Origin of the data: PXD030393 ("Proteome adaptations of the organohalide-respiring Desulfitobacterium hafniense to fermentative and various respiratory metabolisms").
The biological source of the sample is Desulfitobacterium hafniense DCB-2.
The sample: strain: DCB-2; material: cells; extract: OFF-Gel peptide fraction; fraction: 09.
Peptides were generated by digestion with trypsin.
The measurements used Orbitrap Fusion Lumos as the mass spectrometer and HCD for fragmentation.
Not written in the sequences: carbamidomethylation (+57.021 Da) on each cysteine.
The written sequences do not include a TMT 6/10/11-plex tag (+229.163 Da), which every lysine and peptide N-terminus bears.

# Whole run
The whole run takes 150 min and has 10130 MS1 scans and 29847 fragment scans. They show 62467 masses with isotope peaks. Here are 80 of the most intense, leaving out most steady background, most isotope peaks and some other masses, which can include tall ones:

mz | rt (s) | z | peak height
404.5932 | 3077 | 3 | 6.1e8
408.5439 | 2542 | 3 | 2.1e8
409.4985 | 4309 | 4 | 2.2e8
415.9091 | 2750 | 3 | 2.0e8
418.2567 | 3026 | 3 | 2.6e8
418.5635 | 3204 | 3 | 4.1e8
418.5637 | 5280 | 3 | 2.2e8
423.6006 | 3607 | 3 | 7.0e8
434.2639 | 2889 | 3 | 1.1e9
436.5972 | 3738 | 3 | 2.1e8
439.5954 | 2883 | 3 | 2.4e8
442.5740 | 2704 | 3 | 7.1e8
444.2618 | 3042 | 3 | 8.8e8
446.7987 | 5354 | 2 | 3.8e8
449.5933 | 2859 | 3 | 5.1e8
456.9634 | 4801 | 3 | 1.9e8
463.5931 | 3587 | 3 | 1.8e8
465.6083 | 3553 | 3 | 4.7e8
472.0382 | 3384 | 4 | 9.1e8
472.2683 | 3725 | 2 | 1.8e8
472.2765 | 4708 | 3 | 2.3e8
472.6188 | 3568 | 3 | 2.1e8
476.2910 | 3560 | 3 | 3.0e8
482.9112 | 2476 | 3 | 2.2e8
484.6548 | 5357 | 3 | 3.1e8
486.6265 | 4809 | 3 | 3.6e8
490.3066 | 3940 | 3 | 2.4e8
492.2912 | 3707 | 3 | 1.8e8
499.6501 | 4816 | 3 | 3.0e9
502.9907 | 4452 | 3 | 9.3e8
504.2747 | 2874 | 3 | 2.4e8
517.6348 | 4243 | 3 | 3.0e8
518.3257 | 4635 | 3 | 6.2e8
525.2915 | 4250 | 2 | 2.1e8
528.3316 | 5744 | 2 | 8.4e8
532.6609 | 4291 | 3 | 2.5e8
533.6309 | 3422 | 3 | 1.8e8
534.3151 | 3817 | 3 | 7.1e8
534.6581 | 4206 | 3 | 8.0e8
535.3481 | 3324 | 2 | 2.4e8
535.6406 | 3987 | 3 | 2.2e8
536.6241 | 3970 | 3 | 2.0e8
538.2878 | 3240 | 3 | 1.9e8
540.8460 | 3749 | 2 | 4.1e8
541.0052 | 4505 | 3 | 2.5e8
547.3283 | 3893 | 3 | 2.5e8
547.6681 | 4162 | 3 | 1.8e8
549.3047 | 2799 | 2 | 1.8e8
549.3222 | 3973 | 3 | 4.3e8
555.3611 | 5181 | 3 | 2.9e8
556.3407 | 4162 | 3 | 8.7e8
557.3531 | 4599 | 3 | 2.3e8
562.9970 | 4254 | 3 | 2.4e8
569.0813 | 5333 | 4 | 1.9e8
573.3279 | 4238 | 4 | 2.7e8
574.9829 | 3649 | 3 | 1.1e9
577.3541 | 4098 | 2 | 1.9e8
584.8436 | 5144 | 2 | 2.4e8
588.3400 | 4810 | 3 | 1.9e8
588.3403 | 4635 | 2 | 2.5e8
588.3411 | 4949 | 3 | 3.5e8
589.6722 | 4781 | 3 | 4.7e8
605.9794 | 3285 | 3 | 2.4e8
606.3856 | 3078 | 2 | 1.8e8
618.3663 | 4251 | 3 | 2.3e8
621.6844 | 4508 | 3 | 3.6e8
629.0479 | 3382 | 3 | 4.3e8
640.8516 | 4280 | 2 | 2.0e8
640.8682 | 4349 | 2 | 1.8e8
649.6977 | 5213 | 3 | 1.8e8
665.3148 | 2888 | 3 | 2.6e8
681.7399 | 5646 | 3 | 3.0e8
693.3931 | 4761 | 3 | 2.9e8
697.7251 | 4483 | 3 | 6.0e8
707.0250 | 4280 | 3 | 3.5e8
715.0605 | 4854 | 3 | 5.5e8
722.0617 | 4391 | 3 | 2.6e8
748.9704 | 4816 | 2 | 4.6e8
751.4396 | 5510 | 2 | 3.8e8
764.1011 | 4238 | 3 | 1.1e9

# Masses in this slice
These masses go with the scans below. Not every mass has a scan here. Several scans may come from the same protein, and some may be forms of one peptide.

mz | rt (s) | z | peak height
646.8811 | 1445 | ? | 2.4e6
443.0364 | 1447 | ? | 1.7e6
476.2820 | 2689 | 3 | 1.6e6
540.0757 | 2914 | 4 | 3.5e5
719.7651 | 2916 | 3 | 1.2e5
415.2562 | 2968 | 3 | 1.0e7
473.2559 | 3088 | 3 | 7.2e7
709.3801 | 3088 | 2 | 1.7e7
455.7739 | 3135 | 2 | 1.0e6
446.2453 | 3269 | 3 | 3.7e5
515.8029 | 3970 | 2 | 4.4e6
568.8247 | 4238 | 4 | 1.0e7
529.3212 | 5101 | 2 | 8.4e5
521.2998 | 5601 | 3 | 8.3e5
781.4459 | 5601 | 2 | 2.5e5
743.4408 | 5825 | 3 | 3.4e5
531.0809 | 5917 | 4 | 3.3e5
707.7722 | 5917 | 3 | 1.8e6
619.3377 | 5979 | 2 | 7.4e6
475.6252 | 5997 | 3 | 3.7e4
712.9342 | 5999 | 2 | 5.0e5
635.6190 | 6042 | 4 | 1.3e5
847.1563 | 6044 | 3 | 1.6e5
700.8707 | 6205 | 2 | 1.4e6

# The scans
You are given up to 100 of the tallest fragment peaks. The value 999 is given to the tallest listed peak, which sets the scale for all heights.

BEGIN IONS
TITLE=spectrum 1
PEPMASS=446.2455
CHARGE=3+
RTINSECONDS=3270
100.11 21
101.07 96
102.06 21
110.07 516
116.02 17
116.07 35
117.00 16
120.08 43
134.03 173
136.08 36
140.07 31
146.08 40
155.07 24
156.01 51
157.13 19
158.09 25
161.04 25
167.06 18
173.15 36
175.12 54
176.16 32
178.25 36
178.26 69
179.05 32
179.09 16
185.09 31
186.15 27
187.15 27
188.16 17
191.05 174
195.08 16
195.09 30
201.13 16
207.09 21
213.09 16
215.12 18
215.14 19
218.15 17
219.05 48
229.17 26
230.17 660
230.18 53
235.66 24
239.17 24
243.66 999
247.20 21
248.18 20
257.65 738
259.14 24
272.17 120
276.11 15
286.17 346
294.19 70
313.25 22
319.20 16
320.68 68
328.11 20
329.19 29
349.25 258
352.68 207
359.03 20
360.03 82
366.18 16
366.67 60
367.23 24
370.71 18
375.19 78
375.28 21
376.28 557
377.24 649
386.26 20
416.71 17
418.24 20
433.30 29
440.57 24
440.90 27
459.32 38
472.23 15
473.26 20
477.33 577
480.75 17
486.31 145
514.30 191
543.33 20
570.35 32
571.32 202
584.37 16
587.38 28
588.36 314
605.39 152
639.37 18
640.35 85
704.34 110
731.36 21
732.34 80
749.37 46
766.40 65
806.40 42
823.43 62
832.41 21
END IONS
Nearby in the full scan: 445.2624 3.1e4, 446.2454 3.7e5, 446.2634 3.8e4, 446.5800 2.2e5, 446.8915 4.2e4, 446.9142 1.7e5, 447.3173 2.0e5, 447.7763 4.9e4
Candidate: FHGCQ(deam)TK (prob. 98%)
Source protein: Glutamine--scyllo-inositol transaminase (Dhaf_4493, B8FWJ6)
Peak annotations:
mz,ion
110.07,H immonium
120.08,F immonium
195.09,int(HG)
230.17,tag ion
239.17,y2 2+
257.65,b2 2+
286.17,b3 2+
349.25,a1
366.18,b4 2+
375.19,y4-NH3 2+
376.28,y1
377.24,b1
440.57,precursor-NH3 3+
440.90,precursor-NH3 3+ 13C
459.32,y2-H2O
472.23,y6-NH3 2+
477.33,y2
480.75,y6 2+
486.31,a2
514.30,b2
543.33,a3
571.32,b3
588.36,y3-H2O
731.36,b4
749.37,y4-NH3
766.40,y4
806.40,y5-NH3
823.43,y5

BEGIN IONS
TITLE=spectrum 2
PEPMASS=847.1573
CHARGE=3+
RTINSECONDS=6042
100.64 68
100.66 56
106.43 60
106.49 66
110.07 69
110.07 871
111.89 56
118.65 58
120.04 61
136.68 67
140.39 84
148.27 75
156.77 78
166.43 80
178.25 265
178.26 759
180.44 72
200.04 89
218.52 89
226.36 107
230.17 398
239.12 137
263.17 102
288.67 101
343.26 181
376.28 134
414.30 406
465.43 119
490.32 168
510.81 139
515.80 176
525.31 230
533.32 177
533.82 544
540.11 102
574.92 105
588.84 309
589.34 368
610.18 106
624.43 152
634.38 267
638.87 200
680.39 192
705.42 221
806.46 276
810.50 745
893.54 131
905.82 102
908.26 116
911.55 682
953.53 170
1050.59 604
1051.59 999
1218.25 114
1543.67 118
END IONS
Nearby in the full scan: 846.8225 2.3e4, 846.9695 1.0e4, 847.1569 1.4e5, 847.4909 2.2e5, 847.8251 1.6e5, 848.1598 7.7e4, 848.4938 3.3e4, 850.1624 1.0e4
Candidate: LAPLADTHQVTLPFTAGSNK (prob. 99%)
Source protein: Glutamine--scyllo-inositol transaminase (Dhaf_4493, B8FWJ6)
Peak annotations:
mz,ion
110.07,H immonium
230.17,tag ion
239.12,int(TH)
343.26,b1
376.28,y1
414.30,b2
490.32,y2
515.80,b8-H2O 2+
588.84,b9 2+
589.34,b9 2+ 13C
624.43,b4
634.38,y4
705.42,y5
806.46,y6
810.50,b6
893.54,b7-H2O
911.55,b7
953.53,y7
1050.59,y8

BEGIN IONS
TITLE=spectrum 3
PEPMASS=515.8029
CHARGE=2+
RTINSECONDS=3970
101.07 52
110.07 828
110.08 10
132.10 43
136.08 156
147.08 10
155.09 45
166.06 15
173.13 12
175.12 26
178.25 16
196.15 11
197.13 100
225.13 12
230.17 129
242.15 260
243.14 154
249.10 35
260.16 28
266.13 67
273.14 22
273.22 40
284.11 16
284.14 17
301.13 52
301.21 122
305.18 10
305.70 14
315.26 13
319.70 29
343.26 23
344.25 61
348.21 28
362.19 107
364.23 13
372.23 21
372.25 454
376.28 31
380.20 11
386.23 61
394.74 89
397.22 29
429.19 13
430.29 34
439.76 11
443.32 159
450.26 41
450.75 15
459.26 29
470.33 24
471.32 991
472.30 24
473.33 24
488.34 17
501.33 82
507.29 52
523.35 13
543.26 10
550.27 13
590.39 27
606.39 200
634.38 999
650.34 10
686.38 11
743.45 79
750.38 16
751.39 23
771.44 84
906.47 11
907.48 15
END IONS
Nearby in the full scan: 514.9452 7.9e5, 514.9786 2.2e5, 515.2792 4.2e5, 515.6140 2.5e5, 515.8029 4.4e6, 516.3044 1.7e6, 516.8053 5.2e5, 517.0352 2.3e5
Candidate: AAVYHQL (prob. 98%)
Source protein: Glutamine--scyllo-inositol transaminase (Dhaf_4493, B8FWJ6)
Peak annotations:
mz,ion
101.07,Q immonium
110.07,H immonium
132.10,y1
136.08,Y immonium
230.17,tag ion
242.15,y2-H2O
243.14,y2-NH3
260.16,y2
266.13,int(HQ)
273.14,int(YH-CO)
273.22,a1
301.13,int(YH)
301.21,b1
344.25,a2
372.25,b2
380.20,y3-NH3
386.23,b5 2+
397.22,y3
429.19,int(YHQ)
443.32,a3
450.26,b6 2+
471.32,b3
507.29,precursor-NH3 2+
543.26,y4-NH3
606.39,a4
634.38,b4
743.45,a5
771.44,b5

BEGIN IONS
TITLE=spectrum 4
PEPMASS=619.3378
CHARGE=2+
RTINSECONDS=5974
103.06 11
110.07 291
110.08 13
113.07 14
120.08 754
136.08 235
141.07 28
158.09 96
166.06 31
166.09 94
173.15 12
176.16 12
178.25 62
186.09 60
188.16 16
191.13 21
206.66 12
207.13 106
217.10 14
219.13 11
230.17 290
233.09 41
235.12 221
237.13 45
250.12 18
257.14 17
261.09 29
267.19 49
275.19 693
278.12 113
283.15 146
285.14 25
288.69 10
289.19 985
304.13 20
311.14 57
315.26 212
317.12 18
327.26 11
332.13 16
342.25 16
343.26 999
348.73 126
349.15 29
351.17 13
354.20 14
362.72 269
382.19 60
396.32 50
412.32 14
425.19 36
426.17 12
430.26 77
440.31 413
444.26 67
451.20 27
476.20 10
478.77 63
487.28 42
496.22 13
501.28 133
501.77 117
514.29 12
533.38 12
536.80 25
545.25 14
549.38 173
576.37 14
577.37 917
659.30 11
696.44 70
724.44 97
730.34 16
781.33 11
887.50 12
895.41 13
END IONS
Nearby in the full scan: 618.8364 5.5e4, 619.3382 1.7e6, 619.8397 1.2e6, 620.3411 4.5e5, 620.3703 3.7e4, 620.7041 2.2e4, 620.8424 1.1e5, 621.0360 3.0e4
Candidate: IPHFYNAF (prob. 99%)
Source protein: Oligopeptidase F (Dhaf_3050, B8G012)
Peak annotations:
mz,ion
110.07,H immonium
120.08,F immonium
136.08,Y immonium
158.09,int(NA-CO)
166.09,y1
186.09,int(NA)
207.13,int(PH-CO)
230.17,tag ion
235.12,int(PH)
237.13,y2
250.12,int(YN-CO)
257.14,int(HF-CO)
278.12,int(YN)
283.15,int(FY-CO)
285.14,int(HF)
311.14,int(FY)
315.26,a1
343.26,b1
349.15,int(YNA)
351.17,y3
362.72,b4 2+
382.19,int(PHF)
412.32,a2
425.19,int(FYN)
440.31,b2
444.26,b5 2+
496.22,y4-H2O
501.28,b6 2+
536.80,b7 2+
545.25,int(PHFY)
549.38,a3
577.37,b3
659.30,int(PHFYN)
696.44,a4
724.44,b4
730.34,int(PHFYNA)
781.33,y6-NH3
887.50,b5
895.41,y7

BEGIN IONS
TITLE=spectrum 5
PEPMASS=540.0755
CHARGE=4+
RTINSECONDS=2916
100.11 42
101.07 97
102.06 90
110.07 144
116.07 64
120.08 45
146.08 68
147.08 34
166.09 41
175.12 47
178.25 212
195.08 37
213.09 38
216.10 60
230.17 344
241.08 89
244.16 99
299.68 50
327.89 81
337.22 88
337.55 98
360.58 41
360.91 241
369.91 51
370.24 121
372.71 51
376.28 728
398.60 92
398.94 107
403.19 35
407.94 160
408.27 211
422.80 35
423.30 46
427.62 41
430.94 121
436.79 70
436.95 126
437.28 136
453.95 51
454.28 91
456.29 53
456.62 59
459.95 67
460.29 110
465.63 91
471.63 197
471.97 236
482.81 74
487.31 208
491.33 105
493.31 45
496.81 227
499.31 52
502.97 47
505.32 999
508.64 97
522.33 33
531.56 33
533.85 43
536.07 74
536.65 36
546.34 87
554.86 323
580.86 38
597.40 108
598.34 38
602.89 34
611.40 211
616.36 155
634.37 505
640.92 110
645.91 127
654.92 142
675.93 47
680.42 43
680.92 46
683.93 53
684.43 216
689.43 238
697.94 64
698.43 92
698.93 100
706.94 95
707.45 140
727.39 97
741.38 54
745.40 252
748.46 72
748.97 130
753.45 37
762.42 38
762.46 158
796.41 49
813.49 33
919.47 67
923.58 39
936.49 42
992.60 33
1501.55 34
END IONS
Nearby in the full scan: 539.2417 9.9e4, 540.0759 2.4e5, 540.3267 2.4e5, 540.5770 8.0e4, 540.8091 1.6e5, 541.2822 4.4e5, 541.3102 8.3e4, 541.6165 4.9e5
Candidate: KREHVLSSQEEK (prob. 99%)
Source protein: Oligopeptidase F (Dhaf_3050, B8G012)
Peak annotations:
mz,ion
101.07,Q immonium
102.06,E immonium
110.07,H immonium
216.10,int(SQ)
230.17,tag ion
244.16,y2-H2O 2+
337.22,b4 3+
337.55,b4 3+ 13C
370.24,b5 3+
372.71,y4-H2O 2+
376.28,y1
407.94,b6 3+
408.27,b6 3+ 13C
436.79,b3 2+
436.95,b7 3+
437.28,b7 3+ 13C
487.31,y2-H2O
496.81,b4-NH3 2+
505.32,y2
508.64,b9 3+
546.34,b5-NH3 2+
554.86,b5 2+
602.89,b6-NH3 2+
611.40,b6 2+
616.36,y3-H2O
634.37,y3
645.91,b7-H2O 2+
654.92,b7 2+
689.43,b8-H2O 2+
698.43,b8 2+
698.93,b8 2+ 13C
745.40,y4-NH3
753.45,b9-H2O 2+
762.46,b9 2+
919.47,y6-NH3
936.49,y6

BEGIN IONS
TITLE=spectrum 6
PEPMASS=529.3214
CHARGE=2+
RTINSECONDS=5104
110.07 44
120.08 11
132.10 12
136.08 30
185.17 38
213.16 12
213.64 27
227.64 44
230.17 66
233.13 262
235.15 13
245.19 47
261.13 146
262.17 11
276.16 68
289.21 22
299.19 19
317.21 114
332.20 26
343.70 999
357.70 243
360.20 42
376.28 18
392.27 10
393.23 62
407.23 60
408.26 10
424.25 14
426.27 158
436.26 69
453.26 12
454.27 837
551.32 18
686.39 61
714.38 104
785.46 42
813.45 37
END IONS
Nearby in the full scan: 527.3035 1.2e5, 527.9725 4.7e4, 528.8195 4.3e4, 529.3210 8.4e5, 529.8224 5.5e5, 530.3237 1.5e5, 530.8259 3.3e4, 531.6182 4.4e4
Candidate: SHPYVLL (prob. 99%)
Source protein: Oligopeptidase F (Dhaf_3050, B8G012)
Peak annotations:
mz,ion
110.07,H immonium
132.10,y1
136.08,Y immonium
185.17,int(VL-CO)
213.16,int(VL)
230.17,tag ion
233.13,int(PY-CO)
245.19,y2
261.13,int(PY)
289.21,a1
317.21,b1
357.70,b4 2+
360.20,int(PYV)
407.23,b5 2+
426.27,a2
436.26,b2-H2O
454.27,b2
551.32,b3
686.39,a4
714.38,b4
785.46,a5
813.45,b5

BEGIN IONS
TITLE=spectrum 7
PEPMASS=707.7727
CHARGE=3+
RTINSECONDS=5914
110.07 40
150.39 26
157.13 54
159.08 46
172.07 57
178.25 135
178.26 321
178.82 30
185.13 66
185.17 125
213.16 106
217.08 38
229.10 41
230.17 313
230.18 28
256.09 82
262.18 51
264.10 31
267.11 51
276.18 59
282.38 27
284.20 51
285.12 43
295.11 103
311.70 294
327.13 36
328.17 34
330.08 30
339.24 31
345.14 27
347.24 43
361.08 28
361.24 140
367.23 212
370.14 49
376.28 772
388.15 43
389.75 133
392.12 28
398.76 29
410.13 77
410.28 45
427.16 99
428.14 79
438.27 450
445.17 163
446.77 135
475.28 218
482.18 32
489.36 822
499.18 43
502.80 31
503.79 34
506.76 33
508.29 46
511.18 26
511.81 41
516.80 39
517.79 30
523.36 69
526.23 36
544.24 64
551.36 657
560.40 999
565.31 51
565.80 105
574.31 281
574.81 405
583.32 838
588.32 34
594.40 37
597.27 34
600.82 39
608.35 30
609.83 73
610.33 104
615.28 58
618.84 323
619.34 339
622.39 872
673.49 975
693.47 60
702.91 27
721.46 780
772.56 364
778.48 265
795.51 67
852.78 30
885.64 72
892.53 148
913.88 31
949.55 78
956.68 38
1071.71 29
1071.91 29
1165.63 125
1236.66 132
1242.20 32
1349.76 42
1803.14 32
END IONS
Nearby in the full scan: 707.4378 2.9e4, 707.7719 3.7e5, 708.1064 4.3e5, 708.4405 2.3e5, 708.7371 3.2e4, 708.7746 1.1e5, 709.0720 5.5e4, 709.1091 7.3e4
Candidate: HAIAVGNGTDALVIALK (prob. 99%)
Source protein: Glutamine--scyllo-inositol transaminase (Dhaf_4493, B8FWJ6)
Peak annotations:
mz,ion
110.07,H immonium
157.13,int(AI-CO)
159.08,int(GT)
172.07,int(GN)
185.13,int(AI)
185.17,int(LV-CO)
213.16,int(LV)
217.08,int(TD)
229.10,int(GNG)
230.17,tag ion
276.18,b3 2+
284.20,int(IAV)
311.70,b4 2+
328.17,int(VGNG)
339.24,a1
345.14,int(GTDA)
361.24,b5 2+
367.23,b1
376.28,y1
388.15,int(NGTD)
389.75,b6 2+
410.28,a2
438.27,b2
446.77,b7 2+
475.28,b8 2+
489.36,y2
516.80,b9-H2O 2+
523.36,a3
551.36,b3
560.40,y3
574.31,b10-H2O 2+
574.81,b10-NH3 2+
583.32,b10 2+
594.40,a4
609.83,b11-H2O 2+
610.33,b11-NH3 2+
618.84,b11 2+
619.34,b11 2+ 13C
622.39,b4
673.49,y4
693.47,a5
721.46,b5
772.56,y5
778.48,b6
885.64,y6
892.53,b7
949.55,b8
956.68,y7
1071.71,y8
1165.63,b10
1236.66,b11
1349.76,b12

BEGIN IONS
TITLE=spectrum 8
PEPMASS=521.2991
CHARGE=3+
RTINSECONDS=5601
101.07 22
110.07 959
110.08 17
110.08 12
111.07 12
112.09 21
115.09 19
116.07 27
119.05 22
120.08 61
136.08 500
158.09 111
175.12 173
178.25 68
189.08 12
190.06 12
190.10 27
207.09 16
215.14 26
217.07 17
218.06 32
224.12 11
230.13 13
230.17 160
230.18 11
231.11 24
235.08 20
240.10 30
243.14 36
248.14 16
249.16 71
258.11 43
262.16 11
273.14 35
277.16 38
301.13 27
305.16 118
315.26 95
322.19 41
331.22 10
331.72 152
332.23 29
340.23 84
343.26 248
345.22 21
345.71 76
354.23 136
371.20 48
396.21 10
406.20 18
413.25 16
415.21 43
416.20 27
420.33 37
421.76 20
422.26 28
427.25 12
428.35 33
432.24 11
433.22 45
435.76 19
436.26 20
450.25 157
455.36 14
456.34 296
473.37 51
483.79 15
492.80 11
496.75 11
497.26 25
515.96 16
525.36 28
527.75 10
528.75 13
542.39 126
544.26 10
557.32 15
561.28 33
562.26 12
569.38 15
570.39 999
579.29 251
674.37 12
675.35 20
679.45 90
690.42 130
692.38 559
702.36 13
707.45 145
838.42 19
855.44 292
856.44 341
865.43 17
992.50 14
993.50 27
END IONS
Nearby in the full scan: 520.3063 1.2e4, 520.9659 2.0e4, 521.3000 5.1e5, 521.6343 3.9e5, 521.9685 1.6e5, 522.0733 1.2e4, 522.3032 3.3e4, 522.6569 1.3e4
Candidate: LLNHYLEQFR (prob. 99%)
Source protein: Oligopeptidase F (Dhaf_3050, B8G012)
Peak annotations:
mz,ion
101.07,Q immonium
110.07,H immonium
112.09,R-NH3 immonium
120.08,F immonium
136.08,Y immonium
158.09,y1-NH3
175.12,y1
215.14,int(LE-CO)
230.17,tag ion
240.10,int(EQ-H2O)
243.14,int(LE)
249.16,int(YL-CO)
258.11,int(EQ)
273.14,int(HY-CO)
277.16,int(YL)
301.13,int(HY)
305.16,y2-NH3
315.26,a1
322.19,y2
343.26,b1
345.22,b4-H2O 2+
345.71,b4-NH3 2+
354.23,b4 2+
371.20,int(LEQ)
406.20,int(YLE)
427.25,b5-NH3 2+
428.35,a2
432.24,y3-H2O
433.22,y3-NH3
435.76,b5 2+
436.26,b5 2+ 13C
450.25,y3
456.34,b2
483.79,b6-NH3 2+
496.75,y7 2+
542.39,a3
561.28,y4-H2O
562.26,y4-NH3
570.39,b3
579.29,y4
674.37,y5-H2O
675.35,y5-NH3
679.45,a4
690.42,b4-NH3
692.38,y5
707.45,b4
838.42,y6-NH3
855.44,y6
992.50,y7

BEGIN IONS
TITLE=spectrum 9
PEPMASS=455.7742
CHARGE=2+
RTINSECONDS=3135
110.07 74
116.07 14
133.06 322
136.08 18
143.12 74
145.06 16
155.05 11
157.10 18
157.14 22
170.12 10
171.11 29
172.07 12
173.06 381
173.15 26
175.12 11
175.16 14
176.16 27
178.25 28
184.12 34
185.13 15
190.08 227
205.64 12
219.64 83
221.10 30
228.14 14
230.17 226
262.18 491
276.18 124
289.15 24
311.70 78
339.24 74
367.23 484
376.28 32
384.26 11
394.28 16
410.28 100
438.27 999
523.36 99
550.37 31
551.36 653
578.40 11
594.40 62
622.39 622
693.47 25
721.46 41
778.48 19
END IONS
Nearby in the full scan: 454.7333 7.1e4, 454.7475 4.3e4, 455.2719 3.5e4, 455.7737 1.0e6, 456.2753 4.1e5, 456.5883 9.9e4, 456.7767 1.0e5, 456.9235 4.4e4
Against scan 7, the neutral mass is about 1210.76 Da lighter. The peaks in common include that scan's b1, b2, b3, b4, b4 2+, b5 and b6.
Candidate: HAIAVGN (prob. 99%)
Source protein: Glutamine--scyllo-inositol transaminase (Dhaf_4493, B8FWJ6)
Peak annotations:
mz,ion
110.07,H immonium
133.06,y1
143.12,int(AV-CO)
157.10,int(VG)
157.14,int(AI-CO)
171.11,int(AV)
172.07,y2-H2O
173.06,y2-NH3
185.13,int(AI)
190.08,y2
228.14,int(AVG)
230.17,tag ion
289.15,y3
311.70,b4 2+
339.24,a1
367.23,b1
410.28,a2
438.27,b2
523.36,a3
551.36,b3
594.40,a4
622.39,b4
693.47,a5
721.46,b5
778.48,b6

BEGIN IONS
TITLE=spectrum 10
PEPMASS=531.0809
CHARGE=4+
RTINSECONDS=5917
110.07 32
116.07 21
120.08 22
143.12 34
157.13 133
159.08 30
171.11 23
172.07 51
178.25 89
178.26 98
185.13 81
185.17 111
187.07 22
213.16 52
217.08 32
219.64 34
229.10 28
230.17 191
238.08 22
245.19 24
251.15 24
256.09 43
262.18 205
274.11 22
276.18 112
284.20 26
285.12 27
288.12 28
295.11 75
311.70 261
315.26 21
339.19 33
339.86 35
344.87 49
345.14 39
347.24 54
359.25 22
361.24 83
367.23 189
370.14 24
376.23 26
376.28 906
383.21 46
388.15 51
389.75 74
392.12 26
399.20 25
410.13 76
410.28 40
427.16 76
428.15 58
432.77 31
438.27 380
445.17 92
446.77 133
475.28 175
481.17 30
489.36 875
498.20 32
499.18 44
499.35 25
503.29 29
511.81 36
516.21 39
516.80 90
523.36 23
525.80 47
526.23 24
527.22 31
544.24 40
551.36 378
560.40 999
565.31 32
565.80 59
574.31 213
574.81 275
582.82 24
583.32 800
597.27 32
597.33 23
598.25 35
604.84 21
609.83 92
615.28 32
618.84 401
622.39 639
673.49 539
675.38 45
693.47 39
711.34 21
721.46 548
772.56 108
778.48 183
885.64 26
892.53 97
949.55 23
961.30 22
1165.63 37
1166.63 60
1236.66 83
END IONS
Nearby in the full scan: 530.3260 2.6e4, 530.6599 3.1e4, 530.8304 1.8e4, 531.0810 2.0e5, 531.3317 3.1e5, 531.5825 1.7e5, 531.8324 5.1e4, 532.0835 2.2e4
The same neutral mass as scan 7, at another charge and at about the same time. Shared peaks include that scan's b11, b11 2+, y1, y2, y3, y4, y5 and y6.
Candidate: HAIAVGNGTDALVIALK (prob. 99%)
Source protein: Glutamine--scyllo-inositol transaminase (Dhaf_4493, B8FWJ6)
Peak annotations:
mz,ion
110.07,H immonium
143.12,int(AV-CO)
157.13,int(AI-CO)
159.08,int(GT)
171.11,int(AV)
172.07,int(GN)
185.13,int(AI)
185.17,int(LV-CO)
187.07,int(DA)
213.16,int(LV)
217.08,int(TD)
219.64,b2 2+
229.10,int(GNG)
230.17,tag ion
245.19,y2 2+
256.09,int(GTD-H2O)
274.11,int(GTD)
276.18,b3 2+
284.20,int(IAV)
288.12,int(TDA)
311.70,b4 2+
345.14,int(GTDA)
359.25,y1-NH3
361.24,b5 2+
367.23,b1
376.28,y1
388.15,int(NGTD)
389.75,b6 2+
410.28,a2
438.27,b2
446.77,b7 2+
475.28,b8 2+
489.36,y2
516.80,b9-H2O 2+
523.36,a3
525.80,b9 2+
551.36,b3
560.40,y3
574.31,b10-H2O 2+
574.81,b10-NH3 2+
583.32,b10 2+
609.83,b11-H2O 2+
618.84,b11 2+
622.39,b4
673.49,y4
675.38,b12 2+
693.47,a5
721.46,b5
772.56,y5
778.48,b6
885.64,y6
892.53,b7
949.55,b8
1165.63,b10
1236.66,b11

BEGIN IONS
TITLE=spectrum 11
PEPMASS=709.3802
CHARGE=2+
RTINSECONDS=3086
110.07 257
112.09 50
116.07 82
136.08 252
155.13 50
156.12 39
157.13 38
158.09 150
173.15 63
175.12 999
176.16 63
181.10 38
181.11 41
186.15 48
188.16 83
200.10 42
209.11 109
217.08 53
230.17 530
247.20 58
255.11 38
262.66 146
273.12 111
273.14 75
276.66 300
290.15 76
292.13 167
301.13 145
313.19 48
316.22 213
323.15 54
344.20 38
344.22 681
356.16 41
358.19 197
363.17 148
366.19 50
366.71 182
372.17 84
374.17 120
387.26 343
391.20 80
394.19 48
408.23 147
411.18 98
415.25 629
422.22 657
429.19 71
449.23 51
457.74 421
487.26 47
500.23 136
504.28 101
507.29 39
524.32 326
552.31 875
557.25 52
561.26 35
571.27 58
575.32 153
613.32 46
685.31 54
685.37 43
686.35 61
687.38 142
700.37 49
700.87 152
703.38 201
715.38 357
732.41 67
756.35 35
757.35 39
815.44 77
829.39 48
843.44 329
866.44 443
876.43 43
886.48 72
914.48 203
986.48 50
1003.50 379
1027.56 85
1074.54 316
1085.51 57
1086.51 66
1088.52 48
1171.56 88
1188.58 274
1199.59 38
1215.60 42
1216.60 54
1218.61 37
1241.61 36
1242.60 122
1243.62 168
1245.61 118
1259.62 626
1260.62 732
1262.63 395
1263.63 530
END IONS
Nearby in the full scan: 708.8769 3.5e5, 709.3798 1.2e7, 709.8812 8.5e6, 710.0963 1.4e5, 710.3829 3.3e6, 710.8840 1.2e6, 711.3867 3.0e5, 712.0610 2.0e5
Candidate: NAHYQALTDR (prob. 99%)
Source protein: Oligopeptidase F (Dhaf_3050, B8G012)
Peak annotations:
mz,ion
110.07,H immonium
112.09,R-NH3 immonium
136.08,Y immonium
158.09,y1-NH3
175.12,y1
181.11,int(AH-CO)
200.10,int(QA)
209.11,int(AH)
217.08,int(TD)
230.17,tag ion
273.12,y2-NH3
273.14,int(HY-CO)
290.15,y2
292.13,int(YQ)
301.13,int(HY)
313.19,int(QAL)
316.22,a1
344.22,b1
363.17,int(YQA)
372.17,int(AHY)
374.17,y3-NH3
387.26,a2
391.20,y3
415.25,b2
422.22,b5 2+
429.19,int(HYQ)
449.23,b6-NH3 2+
457.74,b6 2+
487.26,y4-NH3
500.23,int(AHYQ)
504.28,y4
524.32,a3
552.31,b3
575.32,y5
613.32,b9-H2O 2+
685.37,y6-H2O
686.35,y6-NH3
687.38,a4
700.37,precursor-H2O 2+
700.87,precursor-NH3 2+
703.38,y6
715.38,b4
815.44,a5
843.44,b5
866.44,y7
886.48,a6
914.48,b6
986.48,y8-NH3
1003.50,y8
1027.56,b7
1074.54,y9

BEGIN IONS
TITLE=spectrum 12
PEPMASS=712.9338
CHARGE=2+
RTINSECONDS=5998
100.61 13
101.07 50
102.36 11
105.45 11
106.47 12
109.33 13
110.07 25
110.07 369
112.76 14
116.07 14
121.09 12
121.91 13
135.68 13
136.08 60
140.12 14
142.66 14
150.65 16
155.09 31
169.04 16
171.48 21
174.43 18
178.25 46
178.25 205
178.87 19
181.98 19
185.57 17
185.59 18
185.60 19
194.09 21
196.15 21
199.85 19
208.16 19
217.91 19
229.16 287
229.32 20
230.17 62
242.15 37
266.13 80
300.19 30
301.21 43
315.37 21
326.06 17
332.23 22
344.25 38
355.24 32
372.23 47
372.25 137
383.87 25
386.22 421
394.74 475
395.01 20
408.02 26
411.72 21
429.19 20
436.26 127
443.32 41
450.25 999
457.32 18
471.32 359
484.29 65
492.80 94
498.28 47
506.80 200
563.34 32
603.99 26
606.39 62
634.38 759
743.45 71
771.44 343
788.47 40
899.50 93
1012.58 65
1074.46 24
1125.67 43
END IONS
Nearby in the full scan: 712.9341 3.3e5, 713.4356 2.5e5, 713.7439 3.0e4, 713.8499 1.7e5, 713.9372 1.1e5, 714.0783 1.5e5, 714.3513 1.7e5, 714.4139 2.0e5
Compared with scan 3, the neutral mass is about 394.26 Da heavier. Shared peaks include scan 3's b1, b2, b3, b4, b5, b5 2+ and b6 2+.
Candidate: AAVYHQLLAPL (prob. 99%)
Source protein: Glutamine--scyllo-inositol transaminase (Dhaf_4493, B8FWJ6)
Peak annotations:
mz,ion
101.07,Q immonium
110.07,H immonium
136.08,Y immonium
229.16,y2
230.17,tag ion
242.15,int(QL)
266.13,int(HQ)
300.19,y3
301.21,b1
344.25,a2
355.24,int(QLL)
372.25,b2
386.22,b5 2+
429.19,int(YHQ)
443.32,a3
450.25,b6 2+
471.32,b3
498.28,b7-NH3 2+
506.80,b7 2+
563.34,b8 2+
606.39,a4
634.38,b4
743.45,a5
771.44,b5
899.50,b6
1012.58,b7
1125.67,b8

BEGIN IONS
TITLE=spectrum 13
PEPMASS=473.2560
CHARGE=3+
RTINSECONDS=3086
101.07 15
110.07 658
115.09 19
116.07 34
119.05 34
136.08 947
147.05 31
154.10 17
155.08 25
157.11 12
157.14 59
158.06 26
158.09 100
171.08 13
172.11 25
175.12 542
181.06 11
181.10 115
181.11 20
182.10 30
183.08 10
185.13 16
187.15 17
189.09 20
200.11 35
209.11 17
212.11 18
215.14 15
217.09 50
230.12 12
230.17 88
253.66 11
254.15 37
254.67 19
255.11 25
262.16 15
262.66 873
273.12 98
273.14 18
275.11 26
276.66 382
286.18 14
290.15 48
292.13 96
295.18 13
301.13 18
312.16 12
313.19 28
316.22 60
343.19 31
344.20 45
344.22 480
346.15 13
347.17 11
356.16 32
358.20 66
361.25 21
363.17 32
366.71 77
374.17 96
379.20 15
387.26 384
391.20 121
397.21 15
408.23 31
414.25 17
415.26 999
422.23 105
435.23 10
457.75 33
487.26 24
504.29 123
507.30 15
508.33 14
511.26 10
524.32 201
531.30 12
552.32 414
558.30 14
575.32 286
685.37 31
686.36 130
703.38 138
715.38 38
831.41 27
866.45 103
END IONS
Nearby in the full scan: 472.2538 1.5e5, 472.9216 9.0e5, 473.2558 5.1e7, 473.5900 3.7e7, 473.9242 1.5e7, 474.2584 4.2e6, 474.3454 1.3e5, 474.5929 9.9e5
Same neutral mass as scan 11, at another charge and at about the same time. Recurring here: scan 11's b6 2+, y1, y2, y3, y4, y5, y6 and y7.
Candidate: NAHYQALTDR (prob. 99%)
Source protein: Oligopeptidase F (Dhaf_3050, B8G012)
Peak annotations:
mz,ion
101.07,Q immonium
110.07,H immonium
136.08,Y immonium
157.11,y1-H2O
157.14,int(AL-CO)
158.09,y1-NH3
172.11,int(QA-CO)
175.12,y1
181.11,int(AH-CO)
185.13,int(AL)
187.15,int(LT-CO)
189.09,int(TD-CO)
200.11,int(QA)
209.11,int(AH)
215.14,int(LT)
217.09,int(TD)
230.17,tag ion
273.12,y2-NH3
273.14,int(HY-CO)
276.66,b3 2+
286.18,int(ALT)
290.15,y2
292.13,int(YQ)
301.13,int(HY)
313.19,int(QAL)
316.22,a1
343.19,y6-H2O 2+
344.22,b1
358.20,b4 2+
363.17,int(YQA)
374.17,y3-NH3
387.26,a2
391.20,y3
415.26,b2
422.23,b5 2+
457.75,b6 2+
487.26,y4-NH3
504.29,y4
524.32,a3
552.32,b3
558.30,y5-NH3
575.32,y5
685.37,y6-H2O
686.36,y6-NH3
703.38,y6
715.38,b4
866.45,y7

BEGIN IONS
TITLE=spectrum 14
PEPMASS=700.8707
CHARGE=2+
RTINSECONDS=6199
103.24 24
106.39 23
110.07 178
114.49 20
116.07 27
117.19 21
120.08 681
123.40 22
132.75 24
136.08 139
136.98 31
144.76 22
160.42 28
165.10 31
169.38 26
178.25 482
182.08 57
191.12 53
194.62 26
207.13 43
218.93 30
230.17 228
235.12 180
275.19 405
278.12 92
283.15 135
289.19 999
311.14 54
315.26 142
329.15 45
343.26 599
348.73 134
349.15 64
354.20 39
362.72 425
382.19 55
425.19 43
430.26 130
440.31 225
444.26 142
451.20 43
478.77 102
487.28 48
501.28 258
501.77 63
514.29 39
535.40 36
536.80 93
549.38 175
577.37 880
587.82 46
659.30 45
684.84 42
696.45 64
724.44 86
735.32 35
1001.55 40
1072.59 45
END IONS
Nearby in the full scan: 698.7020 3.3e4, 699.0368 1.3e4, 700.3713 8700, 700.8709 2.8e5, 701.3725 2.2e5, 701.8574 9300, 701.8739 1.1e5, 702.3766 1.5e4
Compared with scan 4, this peptide measures about 163.07 Da heavier. Recurring here: scan 4's b1, b2, b3, b4, b4 2+, b5 2+, b6 2+ and b7 2+. Shifted by that mass: that scan's y1 to 329.15 (y2 here).
Candidate: IPHFYNAFY (prob. 99%)
Source protein: Oligopeptidase F (Dhaf_3050, B8G012)
Peak annotations:
mz,ion
110.07,H immonium
120.08,F immonium
136.08,Y immonium
182.08,y1
207.13,int(PH-CO)
230.17,tag ion
235.12,int(PH)
278.12,int(YN)
311.14,y2-H2O
315.26,a1
329.15,y2
343.26,b1
349.15,int(YNA)
362.72,b4 2+
382.19,int(PHF)
425.19,int(FYN)
440.31,b2
444.26,b5 2+
501.28,b6 2+
536.80,b7 2+
549.38,a3
577.37,b3
659.30,int(PHFYN)
696.45,a4
724.44,b4
1001.55,b6
1072.59,b7

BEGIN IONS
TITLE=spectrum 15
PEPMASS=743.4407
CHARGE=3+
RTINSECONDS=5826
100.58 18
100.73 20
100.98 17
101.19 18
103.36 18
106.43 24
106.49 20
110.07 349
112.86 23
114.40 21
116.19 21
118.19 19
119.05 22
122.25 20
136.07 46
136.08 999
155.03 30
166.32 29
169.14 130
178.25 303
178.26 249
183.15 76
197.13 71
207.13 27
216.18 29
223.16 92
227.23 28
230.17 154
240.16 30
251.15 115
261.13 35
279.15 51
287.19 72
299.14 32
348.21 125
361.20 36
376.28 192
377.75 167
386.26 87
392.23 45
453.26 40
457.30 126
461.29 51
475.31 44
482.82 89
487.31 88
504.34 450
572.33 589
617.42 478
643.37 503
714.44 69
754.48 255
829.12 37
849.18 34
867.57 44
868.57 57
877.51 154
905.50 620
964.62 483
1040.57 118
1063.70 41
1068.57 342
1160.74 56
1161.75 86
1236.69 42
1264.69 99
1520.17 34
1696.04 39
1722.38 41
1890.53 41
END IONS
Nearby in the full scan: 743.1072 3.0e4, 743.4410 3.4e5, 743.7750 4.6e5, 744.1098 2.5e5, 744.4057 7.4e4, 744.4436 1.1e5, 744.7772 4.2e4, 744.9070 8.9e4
Candidate: GVAN(deam)AVYYPVPLHLQK (prob. 99%)
Source protein: Glutamine--scyllo-inositol transaminase (Dhaf_4493, B8FWJ6)
Peak annotations:
mz,ion
110.07,H immonium
136.08,Y immonium
169.14,int(PV-CO)
197.13,int(PV)
223.16,int(LH-CO)
230.17,tag ion
251.15,int(LH)
261.13,int(YP)
287.19,b1
348.21,int(PLH)
376.28,y1
377.75,y4 2+
386.26,b2
457.30,b3
461.29,int(PLHL)
482.82,y6 2+
487.31,y2-NH3
504.34,y2
572.33,b4
617.42,y3
643.37,b5
754.48,y4
867.57,y5
877.51,a7
905.50,b7
964.62,y6
1040.57,a8
1063.70,y7
1068.57,b8
1160.74,y8
1236.69,a10
1264.69,b10

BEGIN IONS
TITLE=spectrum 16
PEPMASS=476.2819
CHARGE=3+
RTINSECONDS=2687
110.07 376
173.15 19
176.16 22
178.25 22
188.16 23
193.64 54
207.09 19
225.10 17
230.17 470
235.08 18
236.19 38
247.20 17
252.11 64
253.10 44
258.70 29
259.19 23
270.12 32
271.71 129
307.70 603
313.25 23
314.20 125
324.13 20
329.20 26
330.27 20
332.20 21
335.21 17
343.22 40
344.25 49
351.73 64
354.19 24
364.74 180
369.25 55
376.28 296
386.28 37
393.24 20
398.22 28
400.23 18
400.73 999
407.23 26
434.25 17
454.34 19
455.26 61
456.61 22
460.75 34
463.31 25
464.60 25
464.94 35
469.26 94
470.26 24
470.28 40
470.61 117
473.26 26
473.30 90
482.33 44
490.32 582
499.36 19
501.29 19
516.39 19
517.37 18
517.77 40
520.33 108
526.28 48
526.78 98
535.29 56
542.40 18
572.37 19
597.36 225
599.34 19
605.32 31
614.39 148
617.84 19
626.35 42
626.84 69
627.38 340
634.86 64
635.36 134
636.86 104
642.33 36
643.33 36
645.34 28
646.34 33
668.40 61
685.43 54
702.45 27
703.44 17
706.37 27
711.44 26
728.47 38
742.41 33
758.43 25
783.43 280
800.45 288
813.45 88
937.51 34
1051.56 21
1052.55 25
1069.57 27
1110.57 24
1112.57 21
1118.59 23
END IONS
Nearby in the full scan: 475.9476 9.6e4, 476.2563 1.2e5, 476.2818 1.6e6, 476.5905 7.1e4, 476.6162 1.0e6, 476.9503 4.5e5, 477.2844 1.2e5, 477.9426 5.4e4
Candidate: FIFGPEMK (prob. 55%); else another sequence or form (prob. 45%)
Source protein: Glutamine--scyllo-inositol transaminase (Dhaf_4493, B8FWJ6), if the peptide is right
Peak annotations:
mz,ion
230.17,tag ion
376.28,y1
460.75,y6-NH3 2+
469.26,y6 2+
470.28,precursor-H2O 3+
470.61,precursor-NH3 3+
490.32,b2
937.51,y6
1051.56,b7

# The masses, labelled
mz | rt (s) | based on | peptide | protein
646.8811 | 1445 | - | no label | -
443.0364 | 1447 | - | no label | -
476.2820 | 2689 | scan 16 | FIFGPEMK (uncertain) | Glutamine--scyllo-inositol transaminase (B8FWJ6), if the peptide is right
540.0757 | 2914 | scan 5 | KREHVLSSQEEK | Oligopeptidase F (B8G012)
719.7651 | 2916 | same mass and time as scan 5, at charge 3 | KREHVLSSQEEK | Oligopeptidase F (B8G012)
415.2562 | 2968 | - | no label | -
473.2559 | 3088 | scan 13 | NAHYQALTDR | Oligopeptidase F (B8G012)
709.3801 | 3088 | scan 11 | NAHYQALTDR | Oligopeptidase F (B8G012)
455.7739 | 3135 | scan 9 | HAIAVGN | Glutamine--scyllo-inositol transaminase (B8FWJ6)
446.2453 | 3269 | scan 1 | FHGCQ(deam)TK | Glutamine--scyllo-inositol transaminase (B8FWJ6)
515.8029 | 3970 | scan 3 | AAVYHQL | Glutamine--scyllo-inositol transaminase (B8FWJ6)
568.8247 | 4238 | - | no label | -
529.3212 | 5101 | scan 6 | SHPYVLL | Oligopeptidase F (B8G012)
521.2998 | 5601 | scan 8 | LLNHYLEQFR | Oligopeptidase F (B8G012)
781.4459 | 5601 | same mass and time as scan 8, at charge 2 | LLNHYLEQFR | Oligopeptidase F (B8G012)
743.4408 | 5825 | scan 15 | GVAN(deam)AVYYPVPLHLQK | Glutamine--scyllo-inositol transaminase (B8FWJ6)
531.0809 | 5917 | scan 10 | HAIAVGNGTDALVIALK | Glutamine--scyllo-inositol transaminase (B8FWJ6)
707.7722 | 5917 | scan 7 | HAIAVGNGTDALVIALK | Glutamine--scyllo-inositol transaminase (B8FWJ6)
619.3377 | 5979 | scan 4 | IPHFYNAF | Oligopeptidase F (B8G012)
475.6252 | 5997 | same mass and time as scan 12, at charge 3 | AAVYHQLLAPL | Glutamine--scyllo-inositol transaminase (B8FWJ6)
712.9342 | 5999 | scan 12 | AAVYHQLLAPL | Glutamine--scyllo-inositol transaminase (B8FWJ6)
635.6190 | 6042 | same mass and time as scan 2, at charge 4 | LAPLADTHQVTLPFTAGSNK | Glutamine--scyllo-inositol transaminase (B8FWJ6)
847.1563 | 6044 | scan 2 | LAPLADTHQVTLPFTAGSNK | Glutamine--scyllo-inositol transaminase (B8FWJ6)
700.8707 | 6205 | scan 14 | IPHFYNAFY | Oligopeptidase F (B8G012)

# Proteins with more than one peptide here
- Scans 1, 2, 3, 7, 9, 10, 12 and 15: 7 peptides of Glutamine--scyllo-inositol transaminase (Dhaf_4493, B8FWJ6). These scans cover residues 53-69, 213-219, 257-283 and 307-322 of its 370 residues. Scan 16 may belong here too.
- Scans 4, 5, 6, 8, 11, 13 and 14: 6 peptides of Oligopeptidase F (Dhaf_3050, B8G012). These scans cover residues 89-98, 148-159, 371-377, 446-455 and 515-523 of its 599 residues.